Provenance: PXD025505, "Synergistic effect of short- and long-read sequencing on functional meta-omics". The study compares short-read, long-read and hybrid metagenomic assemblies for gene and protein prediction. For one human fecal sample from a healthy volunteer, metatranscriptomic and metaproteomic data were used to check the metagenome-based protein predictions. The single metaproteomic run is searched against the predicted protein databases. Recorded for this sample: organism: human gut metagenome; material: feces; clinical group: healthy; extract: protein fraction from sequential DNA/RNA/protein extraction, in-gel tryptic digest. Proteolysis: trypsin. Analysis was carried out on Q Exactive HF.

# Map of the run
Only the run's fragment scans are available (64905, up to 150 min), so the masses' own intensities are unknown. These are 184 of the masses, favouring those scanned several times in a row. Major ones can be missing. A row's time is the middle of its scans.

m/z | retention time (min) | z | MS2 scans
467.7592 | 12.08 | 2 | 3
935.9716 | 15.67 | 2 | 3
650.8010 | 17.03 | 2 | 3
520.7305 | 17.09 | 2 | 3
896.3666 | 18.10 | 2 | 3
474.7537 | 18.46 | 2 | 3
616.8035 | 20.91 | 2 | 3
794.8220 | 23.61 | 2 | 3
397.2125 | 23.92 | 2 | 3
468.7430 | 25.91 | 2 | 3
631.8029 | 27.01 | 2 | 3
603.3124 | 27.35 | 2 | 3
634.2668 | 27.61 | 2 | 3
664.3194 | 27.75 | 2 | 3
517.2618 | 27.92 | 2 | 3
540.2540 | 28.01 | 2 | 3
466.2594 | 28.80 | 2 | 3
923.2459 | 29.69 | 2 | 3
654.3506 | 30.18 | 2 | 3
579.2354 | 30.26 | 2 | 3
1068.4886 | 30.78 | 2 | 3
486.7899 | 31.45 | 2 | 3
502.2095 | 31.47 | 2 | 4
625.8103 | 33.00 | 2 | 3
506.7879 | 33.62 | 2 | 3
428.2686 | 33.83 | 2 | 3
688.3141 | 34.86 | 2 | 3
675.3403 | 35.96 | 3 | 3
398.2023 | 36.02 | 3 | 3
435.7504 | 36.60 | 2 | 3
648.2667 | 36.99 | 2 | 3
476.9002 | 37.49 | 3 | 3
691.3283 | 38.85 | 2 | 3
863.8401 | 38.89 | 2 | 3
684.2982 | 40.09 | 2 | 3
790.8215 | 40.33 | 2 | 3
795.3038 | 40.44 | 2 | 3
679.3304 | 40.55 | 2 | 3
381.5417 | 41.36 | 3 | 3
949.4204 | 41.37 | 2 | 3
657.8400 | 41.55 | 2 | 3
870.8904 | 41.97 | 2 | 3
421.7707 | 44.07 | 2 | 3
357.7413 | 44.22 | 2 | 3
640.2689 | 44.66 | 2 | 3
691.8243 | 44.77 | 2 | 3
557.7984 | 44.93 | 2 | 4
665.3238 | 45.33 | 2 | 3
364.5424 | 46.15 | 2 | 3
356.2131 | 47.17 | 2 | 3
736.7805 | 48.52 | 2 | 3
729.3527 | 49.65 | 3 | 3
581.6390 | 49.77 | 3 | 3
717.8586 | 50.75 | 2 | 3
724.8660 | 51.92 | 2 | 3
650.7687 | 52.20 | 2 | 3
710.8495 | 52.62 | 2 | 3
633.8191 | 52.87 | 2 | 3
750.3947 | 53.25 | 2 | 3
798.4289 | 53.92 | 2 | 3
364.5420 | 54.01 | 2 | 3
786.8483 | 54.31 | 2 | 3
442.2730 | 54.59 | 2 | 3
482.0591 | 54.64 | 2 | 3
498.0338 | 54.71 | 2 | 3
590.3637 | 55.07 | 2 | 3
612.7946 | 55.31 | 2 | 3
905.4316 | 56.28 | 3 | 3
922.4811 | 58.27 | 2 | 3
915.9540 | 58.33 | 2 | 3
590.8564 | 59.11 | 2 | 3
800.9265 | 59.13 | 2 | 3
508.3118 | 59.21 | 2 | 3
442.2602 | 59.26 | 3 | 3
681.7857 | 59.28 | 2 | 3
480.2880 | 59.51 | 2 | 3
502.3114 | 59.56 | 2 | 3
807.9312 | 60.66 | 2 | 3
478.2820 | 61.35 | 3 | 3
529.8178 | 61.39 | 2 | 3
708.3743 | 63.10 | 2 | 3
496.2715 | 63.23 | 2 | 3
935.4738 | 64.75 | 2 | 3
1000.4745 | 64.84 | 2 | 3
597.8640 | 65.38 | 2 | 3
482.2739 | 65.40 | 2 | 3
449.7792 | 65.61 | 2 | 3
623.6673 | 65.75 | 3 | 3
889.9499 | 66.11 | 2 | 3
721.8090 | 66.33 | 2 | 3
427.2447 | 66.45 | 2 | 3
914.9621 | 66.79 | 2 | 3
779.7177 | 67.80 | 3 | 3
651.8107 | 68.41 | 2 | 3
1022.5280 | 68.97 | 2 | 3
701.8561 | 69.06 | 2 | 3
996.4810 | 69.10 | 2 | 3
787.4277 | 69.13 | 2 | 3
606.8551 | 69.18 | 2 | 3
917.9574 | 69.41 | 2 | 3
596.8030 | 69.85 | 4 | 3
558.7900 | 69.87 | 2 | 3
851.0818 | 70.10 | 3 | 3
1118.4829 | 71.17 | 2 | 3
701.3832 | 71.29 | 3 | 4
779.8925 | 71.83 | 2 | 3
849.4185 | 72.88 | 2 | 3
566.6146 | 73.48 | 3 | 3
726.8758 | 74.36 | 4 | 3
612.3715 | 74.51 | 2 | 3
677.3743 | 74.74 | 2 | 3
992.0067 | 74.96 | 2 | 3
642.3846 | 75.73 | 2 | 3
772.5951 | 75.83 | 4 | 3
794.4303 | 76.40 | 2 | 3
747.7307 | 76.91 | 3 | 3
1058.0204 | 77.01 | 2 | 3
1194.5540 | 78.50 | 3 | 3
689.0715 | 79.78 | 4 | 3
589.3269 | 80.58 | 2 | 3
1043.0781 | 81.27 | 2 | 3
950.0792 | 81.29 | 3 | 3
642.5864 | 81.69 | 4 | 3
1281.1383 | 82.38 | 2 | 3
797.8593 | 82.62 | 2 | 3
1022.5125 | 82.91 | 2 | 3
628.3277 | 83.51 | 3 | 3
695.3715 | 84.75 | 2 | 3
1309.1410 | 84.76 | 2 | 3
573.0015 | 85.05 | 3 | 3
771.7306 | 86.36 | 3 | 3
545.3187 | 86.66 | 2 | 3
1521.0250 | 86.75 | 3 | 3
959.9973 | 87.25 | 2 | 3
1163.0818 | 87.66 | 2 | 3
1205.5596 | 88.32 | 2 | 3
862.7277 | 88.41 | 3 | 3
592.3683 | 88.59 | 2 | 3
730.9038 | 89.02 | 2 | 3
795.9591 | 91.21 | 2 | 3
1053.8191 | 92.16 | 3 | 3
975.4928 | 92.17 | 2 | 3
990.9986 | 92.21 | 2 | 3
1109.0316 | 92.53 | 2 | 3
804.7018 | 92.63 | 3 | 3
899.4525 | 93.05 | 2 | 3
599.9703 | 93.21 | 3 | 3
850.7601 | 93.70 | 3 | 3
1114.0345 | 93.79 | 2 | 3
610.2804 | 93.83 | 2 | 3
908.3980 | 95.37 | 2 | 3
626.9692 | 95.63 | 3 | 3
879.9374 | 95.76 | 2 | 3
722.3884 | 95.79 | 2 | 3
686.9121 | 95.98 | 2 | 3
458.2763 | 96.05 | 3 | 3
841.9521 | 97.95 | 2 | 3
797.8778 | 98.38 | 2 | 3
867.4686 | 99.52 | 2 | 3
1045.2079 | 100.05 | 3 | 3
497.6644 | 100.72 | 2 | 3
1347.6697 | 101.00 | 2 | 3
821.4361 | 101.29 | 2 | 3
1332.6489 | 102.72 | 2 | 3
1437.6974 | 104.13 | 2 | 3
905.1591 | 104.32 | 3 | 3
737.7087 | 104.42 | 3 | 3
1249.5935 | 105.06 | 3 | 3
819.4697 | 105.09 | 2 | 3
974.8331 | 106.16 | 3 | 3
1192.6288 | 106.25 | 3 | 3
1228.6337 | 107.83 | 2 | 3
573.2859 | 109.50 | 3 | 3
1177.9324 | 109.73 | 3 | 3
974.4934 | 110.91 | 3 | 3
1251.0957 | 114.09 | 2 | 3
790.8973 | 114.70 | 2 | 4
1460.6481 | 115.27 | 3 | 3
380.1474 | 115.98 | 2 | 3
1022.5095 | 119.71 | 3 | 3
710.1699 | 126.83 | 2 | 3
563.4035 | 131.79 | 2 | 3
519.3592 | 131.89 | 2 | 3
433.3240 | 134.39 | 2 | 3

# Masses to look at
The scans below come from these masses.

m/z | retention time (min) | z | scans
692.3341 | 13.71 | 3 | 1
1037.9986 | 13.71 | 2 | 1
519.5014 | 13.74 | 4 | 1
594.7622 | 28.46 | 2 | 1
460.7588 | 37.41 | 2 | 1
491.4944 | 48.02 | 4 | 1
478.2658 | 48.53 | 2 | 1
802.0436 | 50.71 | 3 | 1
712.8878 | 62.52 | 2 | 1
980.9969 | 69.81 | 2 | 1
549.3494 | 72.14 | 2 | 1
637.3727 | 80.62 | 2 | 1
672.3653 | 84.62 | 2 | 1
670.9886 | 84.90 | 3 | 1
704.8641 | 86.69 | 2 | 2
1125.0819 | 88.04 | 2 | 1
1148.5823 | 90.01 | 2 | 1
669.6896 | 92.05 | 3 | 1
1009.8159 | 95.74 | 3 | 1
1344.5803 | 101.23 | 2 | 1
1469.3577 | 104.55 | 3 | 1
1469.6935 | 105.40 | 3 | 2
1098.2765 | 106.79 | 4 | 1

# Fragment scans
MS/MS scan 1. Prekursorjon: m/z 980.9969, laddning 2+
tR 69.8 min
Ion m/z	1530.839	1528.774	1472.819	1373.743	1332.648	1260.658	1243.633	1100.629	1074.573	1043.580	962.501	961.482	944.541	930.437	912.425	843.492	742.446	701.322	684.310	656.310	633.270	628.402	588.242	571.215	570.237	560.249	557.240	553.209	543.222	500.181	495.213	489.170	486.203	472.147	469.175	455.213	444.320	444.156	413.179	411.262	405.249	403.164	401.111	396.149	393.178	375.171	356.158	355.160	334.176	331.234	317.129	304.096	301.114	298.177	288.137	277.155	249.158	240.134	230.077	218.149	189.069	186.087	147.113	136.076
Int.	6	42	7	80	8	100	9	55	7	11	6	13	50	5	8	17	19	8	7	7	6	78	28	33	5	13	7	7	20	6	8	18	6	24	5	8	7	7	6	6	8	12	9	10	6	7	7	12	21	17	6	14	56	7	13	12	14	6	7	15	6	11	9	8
Sequence: ANDMGVIC(cam)GVTTNPSLIAK - very strong, 99%
Peak assignments: 147.113 is y1, 186.087 is b2, 189.069 is MG internal, 218.149 is y2, 230.077 is ND internal, 288.137 is MGV internal, 298.177 is PSL internal, 301.114 is b3, 304.096 is DMG internal, 317.129 is C(cam)GV internal, 331.234 is y3, 403.164 is DMGV internal, 411.262 is PSLI internal, 444.320 is y4, 472.147 is b5-17, 489.170 is b5, 560.249 is a6, 570.237 is b6-18, 571.215 is b6-17, 588.242 is b6, 628.402 is y6, 701.322 is b7, 742.446 is y7, 843.492 is y8, 944.541 is y9, 1100.629 is y11, 1243.633 is y12-17, 1260.658 is y12, 1373.743 is y13, 1472.819 is y14

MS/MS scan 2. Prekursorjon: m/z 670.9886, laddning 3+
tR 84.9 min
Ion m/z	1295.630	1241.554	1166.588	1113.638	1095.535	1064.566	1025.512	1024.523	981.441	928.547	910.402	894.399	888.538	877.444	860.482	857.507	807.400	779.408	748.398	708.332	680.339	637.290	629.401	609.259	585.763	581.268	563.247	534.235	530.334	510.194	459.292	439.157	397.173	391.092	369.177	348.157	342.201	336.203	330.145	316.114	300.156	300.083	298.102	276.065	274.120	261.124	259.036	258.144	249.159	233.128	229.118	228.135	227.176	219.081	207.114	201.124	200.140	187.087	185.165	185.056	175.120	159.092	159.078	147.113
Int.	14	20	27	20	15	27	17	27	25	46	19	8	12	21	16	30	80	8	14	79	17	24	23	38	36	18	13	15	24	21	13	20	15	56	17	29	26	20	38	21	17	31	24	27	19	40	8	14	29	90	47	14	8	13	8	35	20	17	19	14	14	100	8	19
Sequence: DC(cam)DLIVEAAFEDMQVKK - strong, 90%
Peak assignments: 147.113 is y1, 276.065 is b2, 391.092 is b3, 748.398 is y6, 877.444 is y7, 1024.523 is y8, 1166.588 is y10, 1295.630 is y11

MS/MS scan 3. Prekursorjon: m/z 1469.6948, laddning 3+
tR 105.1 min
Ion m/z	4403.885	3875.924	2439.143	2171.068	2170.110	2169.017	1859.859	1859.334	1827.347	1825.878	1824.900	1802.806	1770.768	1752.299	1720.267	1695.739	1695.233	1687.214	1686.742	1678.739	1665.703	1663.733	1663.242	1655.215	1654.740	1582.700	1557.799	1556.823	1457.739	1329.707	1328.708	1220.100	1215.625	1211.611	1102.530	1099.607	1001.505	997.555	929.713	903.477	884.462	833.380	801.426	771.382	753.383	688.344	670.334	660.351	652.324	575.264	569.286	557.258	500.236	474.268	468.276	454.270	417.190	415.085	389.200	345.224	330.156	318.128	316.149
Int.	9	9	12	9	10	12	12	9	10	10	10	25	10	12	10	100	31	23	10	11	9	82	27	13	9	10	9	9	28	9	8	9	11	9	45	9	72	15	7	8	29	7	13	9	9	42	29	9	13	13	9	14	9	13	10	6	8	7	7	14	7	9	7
Sequence: TTDVTGIITLPEGTEM(ox)C(cam)MPGDN(deam)VMMHVELLTPVAMEEGLR selected as M+2 - strong, 90%
Peak assignments: 316.149 is TDV internal, 318.128 is b3, 345.224 is y3, 389.200 is a4, 417.190 is b4, 474.268 is y4, 500.236 is b5-18, 557.258 is b6-18, 575.264 is b6, 660.351 is a7, 670.334 is b7-18, 688.344 is b7, 801.426 is b8, 884.462 is b9-18, 997.555 is b10-18, 1001.505 is y9, 1102.530 is y10, 1215.625 is y11, 1220.100 is y22^2+, 1328.708 is y12, 1329.707 is y12 isotope, 1457.739 is y13, 1556.823 is y14, 1582.700 is y28^2+, 1663.733 is y30-64^2+, 1686.742 is y30-18^2+, 1687.214 is y30-17^2+, 1695.739 is y30^2+, 1752.299 is y31^2+, 1802.806 is y32^2+, 1824.900 is y16, 1827.347 is b34-18^2+, 1859.334 is y33^2+, 2170.110 is y19, 2439.143 is y22

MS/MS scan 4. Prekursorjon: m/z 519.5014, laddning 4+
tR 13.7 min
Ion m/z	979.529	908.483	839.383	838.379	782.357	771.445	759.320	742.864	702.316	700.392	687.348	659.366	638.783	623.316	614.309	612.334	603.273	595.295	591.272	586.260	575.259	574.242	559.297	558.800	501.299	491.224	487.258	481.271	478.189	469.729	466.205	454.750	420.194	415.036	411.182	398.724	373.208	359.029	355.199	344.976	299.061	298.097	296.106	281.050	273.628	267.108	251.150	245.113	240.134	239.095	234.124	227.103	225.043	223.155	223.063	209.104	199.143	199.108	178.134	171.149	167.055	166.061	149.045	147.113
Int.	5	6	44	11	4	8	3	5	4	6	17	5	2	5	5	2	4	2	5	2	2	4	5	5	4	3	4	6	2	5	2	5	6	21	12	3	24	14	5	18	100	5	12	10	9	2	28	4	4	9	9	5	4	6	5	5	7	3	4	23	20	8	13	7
Sequence: LHC(cam)YQGAEHAHAAQKPEK - very strong, 99%
Peak assignments: 147.113 is y1, 223.155 is a2, 251.150 is b2, 355.199 is y3-18, 373.208 is y3, 411.182 is b3, 454.750 is y8^2+, 481.271 is y9-18^2+, 501.299 is y4, 558.800 is y10^2+, 559.297 is y10^2+ isotope, 574.242 is b4, 575.259 is b10-18^2+, 612.334 is y5-17, 614.309 is y11-18^2+, 623.316 is y11^2+, 687.348 is y13^2+, 700.392 is y6, 702.316 is b5, 742.864 is y14-17^2+, 759.320 is b6, 771.445 is y7, 908.483 is y8, 979.529 is y9

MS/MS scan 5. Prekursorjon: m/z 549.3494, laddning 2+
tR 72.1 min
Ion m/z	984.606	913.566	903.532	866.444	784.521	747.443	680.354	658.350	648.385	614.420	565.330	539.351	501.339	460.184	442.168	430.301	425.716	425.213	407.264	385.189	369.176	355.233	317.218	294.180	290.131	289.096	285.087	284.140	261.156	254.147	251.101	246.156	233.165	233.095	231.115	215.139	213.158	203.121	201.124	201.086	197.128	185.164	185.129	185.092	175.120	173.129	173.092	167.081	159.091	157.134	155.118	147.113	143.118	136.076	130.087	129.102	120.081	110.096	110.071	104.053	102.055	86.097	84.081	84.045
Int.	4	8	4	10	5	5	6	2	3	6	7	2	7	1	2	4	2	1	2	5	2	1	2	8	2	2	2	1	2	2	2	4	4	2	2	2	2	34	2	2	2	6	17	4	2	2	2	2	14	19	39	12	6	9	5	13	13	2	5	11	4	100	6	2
Sequence: IAEGLIALAVK - very strong, 99%
Peak assignments: 84.045 is E-18 immonium, 84.081 is K-17 immonium, 86.097 is L/I immonium, 102.055 is E immonium, 129.102 is y1-18, 130.087 is y1-17, 147.113 is y1, 157.134 is a2, 173.092 is AE-28 internal, 185.129 is b2, 201.086 is AE internal, 317.218 is y3, 355.233 is GLIA internal, 430.301 is y4, 501.339 is y5, 614.420 is y6, 784.521 is y8, 913.566 is y9, 984.606 is y10

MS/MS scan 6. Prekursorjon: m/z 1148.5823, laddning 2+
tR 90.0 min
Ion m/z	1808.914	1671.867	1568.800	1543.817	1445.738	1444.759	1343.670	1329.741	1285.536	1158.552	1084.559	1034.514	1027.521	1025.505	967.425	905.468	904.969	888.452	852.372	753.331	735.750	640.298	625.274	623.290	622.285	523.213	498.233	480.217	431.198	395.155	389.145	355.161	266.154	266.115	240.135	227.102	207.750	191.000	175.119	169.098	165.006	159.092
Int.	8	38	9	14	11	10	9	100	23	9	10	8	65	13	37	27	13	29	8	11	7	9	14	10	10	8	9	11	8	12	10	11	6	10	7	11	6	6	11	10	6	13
Sequence: DSWVHGAVDPSSGTAVLLELSR - strong, 90%
Peak assignments: 159.092 is W immonium, 175.119 is y1, 389.145 is b3, 625.274 is b5, 753.331 is b7, 904.969 is y18^2+, 905.468 is y18^2+ isotope, 967.425 is b9, 1329.741 is y13, 1444.759 is y14, 1543.817 is y15, 1671.867 is y17

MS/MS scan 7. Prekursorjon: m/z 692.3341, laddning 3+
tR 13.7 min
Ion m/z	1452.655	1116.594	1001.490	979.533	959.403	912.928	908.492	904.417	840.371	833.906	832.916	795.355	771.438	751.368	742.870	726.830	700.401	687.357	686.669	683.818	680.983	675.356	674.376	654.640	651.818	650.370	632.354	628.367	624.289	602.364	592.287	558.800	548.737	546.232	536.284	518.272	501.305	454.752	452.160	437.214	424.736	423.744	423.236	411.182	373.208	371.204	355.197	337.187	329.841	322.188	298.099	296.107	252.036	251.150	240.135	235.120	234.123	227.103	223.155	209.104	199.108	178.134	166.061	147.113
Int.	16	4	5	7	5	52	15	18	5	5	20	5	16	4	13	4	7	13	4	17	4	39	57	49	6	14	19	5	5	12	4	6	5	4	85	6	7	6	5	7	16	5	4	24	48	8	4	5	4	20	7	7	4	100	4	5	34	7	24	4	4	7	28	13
The same neutral mass as scan 4, in a different charge state and at about the same time. Shared peaks include scan 4's y4, y6, y7, y8, y8^2+, y9, y10^2+ and y13^2+.
Sequence: LHC(cam)YQGAEHAHAAQKPEK - very strong, 99%
Peak assignments: 147.113 is y1, 199.108 is PE-28 internal, 209.104 is HA internal, 223.155 is a2, 227.103 is PE internal, 251.150 is b2, 298.099 is HC(cam) internal, 355.197 is y3-18, 373.208 is y3, 411.182 is b3, 452.160 is C(cam)YQ internal, 454.752 is y8^2+, 501.305 is y4, 548.737 is b9^2+, 558.800 is y10^2+, 654.640 is y17^3+, 687.357 is y13^2+, 700.401 is y6, 742.870 is y14-17^2+, 771.438 is y7, 832.916 is y15^2+, 904.417 is y16-17^2+, 908.492 is y8, 912.928 is y16^2+, 959.403 is b8, 979.533 is y9, 1116.594 is y10

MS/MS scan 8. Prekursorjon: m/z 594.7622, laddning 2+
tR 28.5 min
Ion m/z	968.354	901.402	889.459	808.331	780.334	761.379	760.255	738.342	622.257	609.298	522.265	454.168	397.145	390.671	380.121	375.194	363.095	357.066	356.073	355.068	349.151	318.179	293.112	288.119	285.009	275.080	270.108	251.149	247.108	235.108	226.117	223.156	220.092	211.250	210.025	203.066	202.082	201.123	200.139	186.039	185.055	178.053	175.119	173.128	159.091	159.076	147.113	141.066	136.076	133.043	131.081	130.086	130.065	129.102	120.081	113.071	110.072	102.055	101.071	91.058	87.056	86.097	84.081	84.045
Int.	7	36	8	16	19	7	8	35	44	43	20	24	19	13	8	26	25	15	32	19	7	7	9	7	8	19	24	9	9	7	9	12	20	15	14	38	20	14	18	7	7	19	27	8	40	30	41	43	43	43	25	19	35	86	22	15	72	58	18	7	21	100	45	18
Sequence: GTEYESFGGNK - very strong, 99%
Peak assignments: 84.045 is E-18 immonium, 84.081 is K-17 immonium, 87.056 is N immonium, 102.055 is E immonium, 120.081 is F immonium, 129.102 is y1-18, 130.086 is y1-17, 131.081 is a2, 136.076 is Y immonium, 141.066 is b2-18, 147.113 is y1, 159.076 is b2, 270.108 is b3-18, 288.119 is b3, 318.179 is y3, 349.151 is SFGG internal, 375.194 is y4, 522.265 is y5, 609.298 is y6, 738.342 is y7, 901.402 is y8

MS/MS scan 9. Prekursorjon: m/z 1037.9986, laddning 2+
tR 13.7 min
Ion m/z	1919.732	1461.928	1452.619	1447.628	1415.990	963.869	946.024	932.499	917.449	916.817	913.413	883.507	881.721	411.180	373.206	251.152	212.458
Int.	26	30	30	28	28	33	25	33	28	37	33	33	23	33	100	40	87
Same neutral mass as scan 7, in a different charge state and at about the same time. Recurring here: that scan's b2, b3 and y3.
Sequence: LHC(cam)YQGAEHAHAAQKPEK - weak, 60% / something else - weak, 40%
Peak assignments: 251.152 is b2, 373.206 is y3, 411.180 is b3

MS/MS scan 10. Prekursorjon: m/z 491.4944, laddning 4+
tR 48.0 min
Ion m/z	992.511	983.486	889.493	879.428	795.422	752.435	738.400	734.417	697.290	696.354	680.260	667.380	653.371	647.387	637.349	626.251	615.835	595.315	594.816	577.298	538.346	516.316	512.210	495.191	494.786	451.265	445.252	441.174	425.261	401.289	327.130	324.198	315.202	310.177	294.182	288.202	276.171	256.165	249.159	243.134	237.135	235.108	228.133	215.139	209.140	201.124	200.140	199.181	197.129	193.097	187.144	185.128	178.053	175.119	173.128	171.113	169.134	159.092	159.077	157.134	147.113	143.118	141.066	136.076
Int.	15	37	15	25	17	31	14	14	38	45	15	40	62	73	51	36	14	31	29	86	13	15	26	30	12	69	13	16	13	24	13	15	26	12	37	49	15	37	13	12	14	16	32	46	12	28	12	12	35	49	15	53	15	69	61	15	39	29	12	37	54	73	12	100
Sequence: NPNDANALGIGMVHQHFK - very strong, 99%
Peak assignments: 147.113 is y1, 228.133 is GIG internal, 276.171 is y2-18, 294.182 is y2, 327.130 is PND internal, 441.174 is b4, 512.210 is b5, 577.298 is y10^2+, 626.251 is b6, 680.260 is b7-17, 696.354 is y5, 697.290 is b7, 795.422 is y6, 983.486 is y8

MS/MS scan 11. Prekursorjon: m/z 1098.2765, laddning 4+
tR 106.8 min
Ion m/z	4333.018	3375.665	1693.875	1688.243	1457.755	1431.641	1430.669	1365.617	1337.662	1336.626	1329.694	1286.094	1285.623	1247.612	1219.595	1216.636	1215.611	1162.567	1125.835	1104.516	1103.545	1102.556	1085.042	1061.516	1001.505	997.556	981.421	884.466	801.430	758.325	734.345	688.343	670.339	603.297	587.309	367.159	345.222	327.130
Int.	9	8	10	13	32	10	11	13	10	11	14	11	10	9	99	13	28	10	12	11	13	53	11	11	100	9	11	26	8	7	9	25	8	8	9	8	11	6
Sequence: TTDVTGIITLPEGTEMC(cam)MPGDNVMMHVELLTPVAMEEGLR selected as M+2 - strong, 90%
Peak assignments: 345.222 is y3, 603.297 is y5, 670.339 is b7-18, 688.343 is b7, 734.345 is y6, 801.430 is b8, 884.466 is b9-18, 997.556 is b10-18, 1001.505 is y9, 1085.042 is y19^2+, 1102.556 is y10, 1162.567 is y21-17^2+, 1215.611 is y11, 1219.595 is y22^2+, 1430.669 is y25^2+, 1457.755 is y13, 1693.875 is y15

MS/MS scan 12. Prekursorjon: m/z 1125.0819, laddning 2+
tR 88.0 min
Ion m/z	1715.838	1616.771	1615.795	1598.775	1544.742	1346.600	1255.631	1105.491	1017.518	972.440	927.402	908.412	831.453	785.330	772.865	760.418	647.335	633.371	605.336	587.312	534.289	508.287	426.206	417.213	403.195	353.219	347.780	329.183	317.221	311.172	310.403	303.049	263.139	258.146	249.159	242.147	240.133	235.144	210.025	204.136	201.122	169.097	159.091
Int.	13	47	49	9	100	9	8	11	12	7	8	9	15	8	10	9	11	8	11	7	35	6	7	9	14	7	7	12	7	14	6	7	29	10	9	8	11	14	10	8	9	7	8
Sequence: VYLSAVAPTEEAADAINDTLGK selected as M+1 - very strong, 99%
Peak assignments: 169.097 is AP internal, 201.122 is LS internal, 204.136 is y2, 235.144 is a2, 240.133 is SAV-18 internal, 242.147 is AVA internal, 258.146 is SAV internal, 263.139 is b2, 317.221 is y3, 329.183 is SAVA internal, 534.289 is b5, 633.371 is b6, 647.335 is y6, 760.418 is y7, 772.865 is y15^2+, 831.453 is y8, 1017.518 is y10, 1544.742 is y15, 1598.775 is y16-17, 1615.795 is y16, 1715.838 is b17

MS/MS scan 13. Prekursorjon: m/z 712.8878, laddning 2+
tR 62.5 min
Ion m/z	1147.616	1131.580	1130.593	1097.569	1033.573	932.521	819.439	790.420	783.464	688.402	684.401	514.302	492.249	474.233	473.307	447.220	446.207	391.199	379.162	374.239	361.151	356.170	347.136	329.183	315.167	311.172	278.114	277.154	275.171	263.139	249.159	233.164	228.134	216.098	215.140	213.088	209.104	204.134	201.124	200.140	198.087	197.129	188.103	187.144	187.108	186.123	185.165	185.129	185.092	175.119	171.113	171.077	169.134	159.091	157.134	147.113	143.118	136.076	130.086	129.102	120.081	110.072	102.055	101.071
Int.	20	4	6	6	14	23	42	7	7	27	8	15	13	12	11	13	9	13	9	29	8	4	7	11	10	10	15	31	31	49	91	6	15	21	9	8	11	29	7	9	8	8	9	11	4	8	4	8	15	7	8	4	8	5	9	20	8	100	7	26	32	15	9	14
Sequence: IYNTLMSQVVAGK selected as M+1 - very strong, 99%
Peak assignments: 101.071 is Q immonium, 129.102 is y1-18, 130.086 is y1-17, 136.076 is Y immonium, 143.118 is VA-28 internal, 147.113 is y1, 171.113 is VA internal, 186.123 is y2-18, 187.108 is y2-17, 187.144 is TL-28 internal, 188.103 is NT-28 internal, 197.129 is TL-18 internal, 198.087 is NT-18 internal, 200.140 is QV-28 internal, 204.134 is y2, 215.140 is TL internal, 216.098 is NT internal, 228.134 is QV internal, 249.159 is a2, 275.171 is y3, 277.154 is b2, 278.114 is YN internal, 311.172 is NTL-18 internal, 315.167 is SQV internal, 329.183 is NTL internal, 347.136 is MSQ internal, 361.151 is YNT-18 internal, 374.239 is y4, 379.162 is YNT internal, 391.199 is b3, 446.207 is MSQV internal, 473.307 is y5, 474.233 is b4-18, 492.249 is b4, 688.402 is y7, 819.439 is y8, 932.521 is y9, 1033.573 is y10, 1130.593 is y11-17, 1131.580 is b10-18, 1147.616 is y11

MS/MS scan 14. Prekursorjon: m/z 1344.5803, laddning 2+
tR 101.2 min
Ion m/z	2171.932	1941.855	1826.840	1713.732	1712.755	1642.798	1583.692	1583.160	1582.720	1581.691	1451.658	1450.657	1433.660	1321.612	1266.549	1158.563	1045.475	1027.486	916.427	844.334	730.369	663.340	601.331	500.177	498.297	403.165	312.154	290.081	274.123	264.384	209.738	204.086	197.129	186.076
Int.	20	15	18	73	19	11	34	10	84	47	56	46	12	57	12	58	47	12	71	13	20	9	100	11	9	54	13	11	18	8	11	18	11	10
Sequence: IC(cam)ELDDDLMMEYLEGEEPTVER selected as M+2 - very strong, 99%
Peak assignments: 274.123 is b2, 290.081 is C(cam)E internal, 403.165 is b3, 601.331 is y5, 730.369 is y6, 916.427 is y8, 1027.486 is y9-18, 1045.475 is y9, 1158.563 is y10, 1321.612 is y11, 1433.660 is y12-17, 1450.657 is y12, 1451.658 is y12 isotope, 1581.691 is y13, 1712.755 is y14

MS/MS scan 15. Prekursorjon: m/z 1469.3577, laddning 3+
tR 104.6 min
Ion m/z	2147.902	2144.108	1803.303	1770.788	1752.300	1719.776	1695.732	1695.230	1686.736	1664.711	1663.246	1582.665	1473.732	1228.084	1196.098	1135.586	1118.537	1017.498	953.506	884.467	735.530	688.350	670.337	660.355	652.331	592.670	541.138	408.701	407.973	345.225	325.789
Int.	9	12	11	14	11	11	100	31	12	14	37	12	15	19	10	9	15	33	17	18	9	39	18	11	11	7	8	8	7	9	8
Sequence: TTDVTGIITLPEGTEMC(cam)MPGDN(deam)VMMHVELLTPVAM(ox)EEGLR selected as M+1 - weak, 60% / something else - weak, 40%
Peak assignments: 345.225 is y3, 660.355 is a7, 670.337 is b7-18, 688.350 is b7, 884.467 is b9-18, 953.506 is y9-64, 1017.498 is y9, 1118.537 is y10, 1228.084 is y22^2+, 1473.732 is y13, 1686.736 is y30-18^2+, 1695.732 is y30^2+, 1752.300 is y31^2+

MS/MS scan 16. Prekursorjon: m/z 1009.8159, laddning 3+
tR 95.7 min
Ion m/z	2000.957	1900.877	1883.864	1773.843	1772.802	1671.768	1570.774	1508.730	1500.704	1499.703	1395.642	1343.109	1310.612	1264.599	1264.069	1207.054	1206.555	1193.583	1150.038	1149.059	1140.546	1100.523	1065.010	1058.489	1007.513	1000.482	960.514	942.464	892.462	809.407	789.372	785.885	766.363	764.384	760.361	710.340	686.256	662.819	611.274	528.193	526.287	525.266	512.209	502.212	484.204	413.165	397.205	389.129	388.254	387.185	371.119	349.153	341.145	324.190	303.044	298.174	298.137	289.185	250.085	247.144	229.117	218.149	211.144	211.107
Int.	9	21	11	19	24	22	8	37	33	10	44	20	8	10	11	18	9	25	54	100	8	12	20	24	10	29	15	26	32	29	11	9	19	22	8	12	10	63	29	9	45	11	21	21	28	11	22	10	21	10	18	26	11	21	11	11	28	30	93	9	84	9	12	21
Sequence: EVLGTDDPAEVQTYLSDWDKFNDVAAK selected as M+1 - very strong, 99%
Peak assignments: 211.107 is b2-18, 218.149 is y2, 229.117 is b2, 289.185 is y3, 298.137 is PAE internal, 324.190 is b3-18, 387.185 is LGTD internal, 388.254 is y4, 389.129 is GTDD internal, 397.205 is PAEV internal, 413.165 is DPAE internal, 525.266 is PAEVQ internal, 764.384 is y7, 1000.482 is y17^2+, 1007.513 is y9, 1065.010 is y18^2+, 1100.523 is y19^2+, 1140.546 is y20-17^2+, 1149.059 is y20^2+, 1193.583 is y10, 1206.555 is y21^2+, 1207.054 is y21^2+ isotope, 1264.069 is y22^2+, 1343.109 is y24^2+, 1395.642 is y12, 1500.704 is b14-18, 1508.730 is y13, 1671.768 is y14, 1772.802 is y15, 1883.864 is y16-17, 1900.877 is y16

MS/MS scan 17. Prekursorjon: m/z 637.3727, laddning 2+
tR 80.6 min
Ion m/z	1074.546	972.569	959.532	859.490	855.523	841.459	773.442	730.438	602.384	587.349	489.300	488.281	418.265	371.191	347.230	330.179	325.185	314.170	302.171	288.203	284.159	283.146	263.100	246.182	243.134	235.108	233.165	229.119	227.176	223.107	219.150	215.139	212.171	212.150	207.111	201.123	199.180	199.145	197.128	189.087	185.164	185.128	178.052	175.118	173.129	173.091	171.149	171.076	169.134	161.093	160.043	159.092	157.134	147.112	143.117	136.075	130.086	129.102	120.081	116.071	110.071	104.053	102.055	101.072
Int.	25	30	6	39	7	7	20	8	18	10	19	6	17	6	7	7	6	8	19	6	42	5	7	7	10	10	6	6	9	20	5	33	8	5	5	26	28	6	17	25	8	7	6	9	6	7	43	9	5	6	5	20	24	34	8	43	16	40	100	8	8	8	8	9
Sequence: STIIEQIAATVK - very strong, 99%
Peak assignments: 101.072 is Q immonium, 102.055 is E immonium, 129.102 is y1-18, 130.086 is y1-17, 147.112 is y1, 161.093 is a2, 171.076 is b2-18, 189.087 is b2, 246.182 is y2, 284.159 is b3-18, 302.171 is b3, 347.230 is y3, 371.191 is IEQ internal, 418.265 is y4, 489.300 is y5, 602.384 is y6, 730.438 is y7, 859.490 is y8, 972.569 is y9

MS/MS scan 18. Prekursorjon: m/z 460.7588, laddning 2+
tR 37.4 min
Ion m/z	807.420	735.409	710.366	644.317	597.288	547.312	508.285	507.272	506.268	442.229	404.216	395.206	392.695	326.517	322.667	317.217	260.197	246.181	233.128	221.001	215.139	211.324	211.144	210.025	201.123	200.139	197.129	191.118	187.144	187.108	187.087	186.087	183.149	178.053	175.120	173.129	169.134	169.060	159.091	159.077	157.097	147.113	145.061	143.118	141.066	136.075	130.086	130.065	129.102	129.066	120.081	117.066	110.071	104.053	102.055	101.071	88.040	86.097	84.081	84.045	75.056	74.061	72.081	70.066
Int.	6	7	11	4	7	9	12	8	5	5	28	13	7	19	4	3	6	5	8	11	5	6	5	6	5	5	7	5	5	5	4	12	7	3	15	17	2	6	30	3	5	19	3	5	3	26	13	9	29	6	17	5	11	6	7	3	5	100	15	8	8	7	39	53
Sequence: LPYTEGIK - strong, 85% / something else - very weak, 15%
Peak assignments: 70.066 is P immonium, 74.061 is T immonium, 84.045 is E-18 immonium, 84.081 is K-17 immonium, 86.097 is L/I immonium, 102.055 is E immonium, 129.102 is y1-18, 130.086 is y1-17, 136.075 is Y immonium, 147.113 is y1, 183.149 is a2, 211.144 is b2, 260.197 is y2, 317.217 is y3, 395.206 is y7-18^2+, 404.216 is y7^2+, 547.312 is y5, 710.366 is y6, 807.420 is y7

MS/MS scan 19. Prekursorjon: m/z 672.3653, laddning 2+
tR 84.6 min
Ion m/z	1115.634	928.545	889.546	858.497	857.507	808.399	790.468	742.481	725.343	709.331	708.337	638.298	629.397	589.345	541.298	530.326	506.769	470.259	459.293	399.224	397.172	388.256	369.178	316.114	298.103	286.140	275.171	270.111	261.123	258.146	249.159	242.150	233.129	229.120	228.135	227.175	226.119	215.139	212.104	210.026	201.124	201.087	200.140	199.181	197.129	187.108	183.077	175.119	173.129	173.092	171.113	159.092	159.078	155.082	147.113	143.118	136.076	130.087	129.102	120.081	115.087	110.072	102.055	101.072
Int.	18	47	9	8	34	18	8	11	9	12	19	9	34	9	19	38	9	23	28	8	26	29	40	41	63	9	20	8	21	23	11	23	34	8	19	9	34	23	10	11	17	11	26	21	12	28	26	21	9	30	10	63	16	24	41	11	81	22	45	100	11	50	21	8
Sequence: EADVADIVAALQK selected as M+1 - very strong, 99%
Peak assignments: 101.072 is Q immonium, 102.055 is a1, 129.102 is y1-18, 130.087 is y1-17, 147.113 is y1, 173.092 is a2, 183.077 is b2-18, 201.087 is b2, 242.150 is VAA internal, 258.146 is y2-17, 275.171 is y2, 286.140 is ADV internal, 298.103 is b3-18, 316.114 is b3, 388.256 is y3, 397.172 is b4-18, 399.224 is VADI internal, 459.293 is y4, 530.326 is y5, 629.397 is y6, 742.481 is y7, 857.507 is y8, 928.545 is y9

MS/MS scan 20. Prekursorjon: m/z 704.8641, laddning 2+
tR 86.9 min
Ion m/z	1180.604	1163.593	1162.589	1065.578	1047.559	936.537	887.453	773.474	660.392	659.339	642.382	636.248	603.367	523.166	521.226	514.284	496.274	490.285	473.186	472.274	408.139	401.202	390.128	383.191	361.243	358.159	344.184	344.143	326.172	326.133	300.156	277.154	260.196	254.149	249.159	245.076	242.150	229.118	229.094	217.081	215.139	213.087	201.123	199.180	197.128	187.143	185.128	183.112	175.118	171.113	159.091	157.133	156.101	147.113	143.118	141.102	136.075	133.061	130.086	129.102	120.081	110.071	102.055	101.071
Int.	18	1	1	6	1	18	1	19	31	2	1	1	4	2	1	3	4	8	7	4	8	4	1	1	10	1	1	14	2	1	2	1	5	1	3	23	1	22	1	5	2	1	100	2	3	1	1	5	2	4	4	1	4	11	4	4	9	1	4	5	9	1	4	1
Sequence: DIDEYLGLETLK - very strong, 99%
Peak assignments: 102.055 is E immonium, 129.102 is y1-18, 130.086 is y1-17, 136.075 is Y immonium, 143.118 is LG-28 internal, 147.113 is y1, 171.113 is LG internal, 187.143 is TL-28 internal, 197.128 is TL-18 internal, 201.123 is a2, 215.139 is TL internal, 217.081 is DE-28 internal, 229.118 is b2, 245.076 is DE internal, 249.159 is YL-28 internal, 260.196 is y2, 277.154 is YL internal, 300.156 is GLE internal, 326.133 is b3-18, 344.143 is b3, 358.159 is IDE internal, 361.243 is y3, 390.128 is DEY-18 internal, 401.202 is GLET internal, 408.139 is DEY internal, 472.274 is y4-18, 473.186 is b4, 490.285 is y4, 603.367 is y5, 636.248 is b5, 642.382 is y6-18, 660.392 is y6, 773.474 is y7, 936.537 is y8, 1047.559 is y9-18, 1065.578 is y9, 1162.589 is y10-18, 1163.593 is y10-18 isotope, 1180.604 is y10

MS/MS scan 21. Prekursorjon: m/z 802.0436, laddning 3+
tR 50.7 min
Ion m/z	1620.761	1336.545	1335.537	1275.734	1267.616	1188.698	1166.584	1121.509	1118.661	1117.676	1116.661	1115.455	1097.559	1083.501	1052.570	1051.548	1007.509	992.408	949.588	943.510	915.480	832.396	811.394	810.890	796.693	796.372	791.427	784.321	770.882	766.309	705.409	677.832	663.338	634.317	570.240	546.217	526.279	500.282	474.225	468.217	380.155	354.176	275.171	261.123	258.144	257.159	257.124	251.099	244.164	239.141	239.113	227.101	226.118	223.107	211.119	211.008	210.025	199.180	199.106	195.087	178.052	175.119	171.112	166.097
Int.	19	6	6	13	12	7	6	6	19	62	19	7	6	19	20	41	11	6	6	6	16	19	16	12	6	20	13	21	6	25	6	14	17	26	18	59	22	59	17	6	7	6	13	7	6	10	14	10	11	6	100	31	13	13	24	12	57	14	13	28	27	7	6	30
Sequence: HTPEGFDPELDDPYKYPQQK - strong, 90%
Peak assignments: 211.119 is a2, 239.113 is b2, 257.159 is y2-18, 258.144 is y2-17, 275.171 is y2, 354.176 is PQQ internal, 500.282 is y4, 526.279 is y8^2+, 546.217 is PEGFD internal, 570.240 is PELDD internal, 663.338 is y5, 766.309 is b7-18, 784.321 is b7, 791.427 is y6, 796.372 is precursor-17^3+, 810.890 is y13^2+, 811.394 is y13^2+ isotope, 992.408 is b9-18, 1051.548 is y8, 1083.501 is y18^2+, 1166.584 is y9, 1335.537 is b12-18, 1336.545 is b12-18 isotope, 1620.761 is y13

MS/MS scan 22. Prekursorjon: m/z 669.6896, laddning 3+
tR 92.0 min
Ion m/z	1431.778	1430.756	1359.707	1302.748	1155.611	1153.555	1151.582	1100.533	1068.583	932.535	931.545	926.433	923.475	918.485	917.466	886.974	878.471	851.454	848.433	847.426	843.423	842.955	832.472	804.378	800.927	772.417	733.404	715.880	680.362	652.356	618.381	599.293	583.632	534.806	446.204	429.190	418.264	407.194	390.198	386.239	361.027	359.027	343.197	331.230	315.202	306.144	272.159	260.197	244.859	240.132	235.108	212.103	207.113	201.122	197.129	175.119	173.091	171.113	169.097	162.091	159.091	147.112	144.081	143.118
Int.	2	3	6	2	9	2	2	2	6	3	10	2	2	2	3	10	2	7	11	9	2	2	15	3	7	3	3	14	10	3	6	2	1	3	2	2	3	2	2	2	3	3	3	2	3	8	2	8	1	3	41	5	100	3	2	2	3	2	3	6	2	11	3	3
Sequence: SFATGIAGFSHVVDSLSAIK - very strong, 99%
Peak assignments: 143.118 is GI-28 internal, 147.112 is y1, 171.113 is GI internal, 173.091 is AT internal, 201.122 is y4-17^2+, 207.113 is a2, 235.108 is b2, 260.197 is y2, 272.159 is TGI internal, 306.144 is b3, 331.230 is y3, 343.197 is ATGI internal, 407.194 is b4, 418.264 is y4, 446.204 is b5-18, 534.806 is y10^2+, 618.381 is y6, 680.362 is y13^2+, 715.880 is y14^2+, 733.404 is y7, 772.417 is y15^2+, 800.927 is y16^2+, 832.472 is y8, 842.955 is y17-17^2+, 851.454 is y17^2+, 878.471 is y18-17^2+, 886.974 is y18^2+, 931.545 is y9, 1068.583 is y10, 1155.611 is y11, 1359.707 is y13, 1430.756 is y14

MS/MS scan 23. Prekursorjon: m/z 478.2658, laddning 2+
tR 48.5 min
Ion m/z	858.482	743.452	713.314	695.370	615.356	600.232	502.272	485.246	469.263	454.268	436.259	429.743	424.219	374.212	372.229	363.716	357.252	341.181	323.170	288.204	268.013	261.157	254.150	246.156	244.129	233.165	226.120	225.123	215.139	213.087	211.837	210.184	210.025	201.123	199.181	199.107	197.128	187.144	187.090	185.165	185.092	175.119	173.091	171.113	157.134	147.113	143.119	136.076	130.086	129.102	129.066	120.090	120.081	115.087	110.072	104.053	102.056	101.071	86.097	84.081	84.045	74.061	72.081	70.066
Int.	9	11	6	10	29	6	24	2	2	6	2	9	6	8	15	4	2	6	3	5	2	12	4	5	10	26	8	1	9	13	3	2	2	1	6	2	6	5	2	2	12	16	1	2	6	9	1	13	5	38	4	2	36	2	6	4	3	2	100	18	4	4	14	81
Sequence: PDKLQQAR - strong, 90%
Peak assignments: 70.066 is P immonium, 84.045 is Q-17 immonium, 84.081 is K-17 immonium, 86.097 is L/I immonium, 101.071 is Q immonium, 175.119 is y1, 185.092 is a2, 213.087 is b2, 244.129 is DK internal, 246.156 is y2, 323.170 is b3-18, 341.181 is b3, 363.716 is y6-17^2+, 372.229 is y6^2+, 374.212 is y3, 429.743 is y7^2+, 436.259 is b4-18, 454.268 is b4, 469.263 is precursor-18^2+, 485.246 is y4-17, 502.272 is y4, 615.356 is y5, 743.452 is y6, 858.482 is y7

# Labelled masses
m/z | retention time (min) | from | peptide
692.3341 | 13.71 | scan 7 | LHC(cam)YQGAEHAHAAQKPEK
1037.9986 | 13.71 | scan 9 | LHC(cam)YQGAEHAHAAQKPEK (uncertain)
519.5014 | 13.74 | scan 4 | LHC(cam)YQGAEHAHAAQKPEK
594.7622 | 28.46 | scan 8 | GTEYESFGGNK
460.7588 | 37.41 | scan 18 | LPYTEGIK
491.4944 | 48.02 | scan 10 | NPNDANALGIGMVHQHFK
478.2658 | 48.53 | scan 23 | PDKLQQAR
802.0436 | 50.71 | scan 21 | HTPEGFDPELDDPYKYPQQK
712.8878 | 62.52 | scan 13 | IYNTLMSQVVAGK selected as M+1
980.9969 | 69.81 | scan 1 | ANDMGVIC(cam)GVTTNPSLIAK
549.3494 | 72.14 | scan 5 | IAEGLIALAVK
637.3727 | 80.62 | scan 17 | STIIEQIAATVK
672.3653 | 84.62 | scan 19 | EADVADIVAALQK selected as M+1
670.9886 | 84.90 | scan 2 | DC(cam)DLIVEAAFEDMQVKK
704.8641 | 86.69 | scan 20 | DIDEYLGLETLK
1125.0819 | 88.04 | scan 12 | VYLSAVAPTEEAADAINDTLGK selected as M+1
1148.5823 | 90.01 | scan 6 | DSWVHGAVDPSSGTAVLLELSR
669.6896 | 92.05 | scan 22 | SFATGIAGFSHVVDSLSAIK
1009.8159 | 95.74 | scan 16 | EVLGTDDPAEVQTYLSDWDKFNDVAAK selected as M+1
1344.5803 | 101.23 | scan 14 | IC(cam)ELDDDLMMEYLEGEEPTVER selected as M+2
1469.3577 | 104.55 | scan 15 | TTDVTGIITLPEGTEMC(cam)MPGDN(deam)VMMHVELLTPVAM(ox)EEGLR selected as M+1 (uncertain)
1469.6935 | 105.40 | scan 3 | TTDVTGIITLPEGTEM(ox)C(cam)MPGDN(deam)VMMHVELLTPVAMEEGLR selected as M+2
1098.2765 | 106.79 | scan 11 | TTDVTGIITLPEGTEMC(cam)MPGDNVMMHVELLTPVAMEEGLR selected as M+2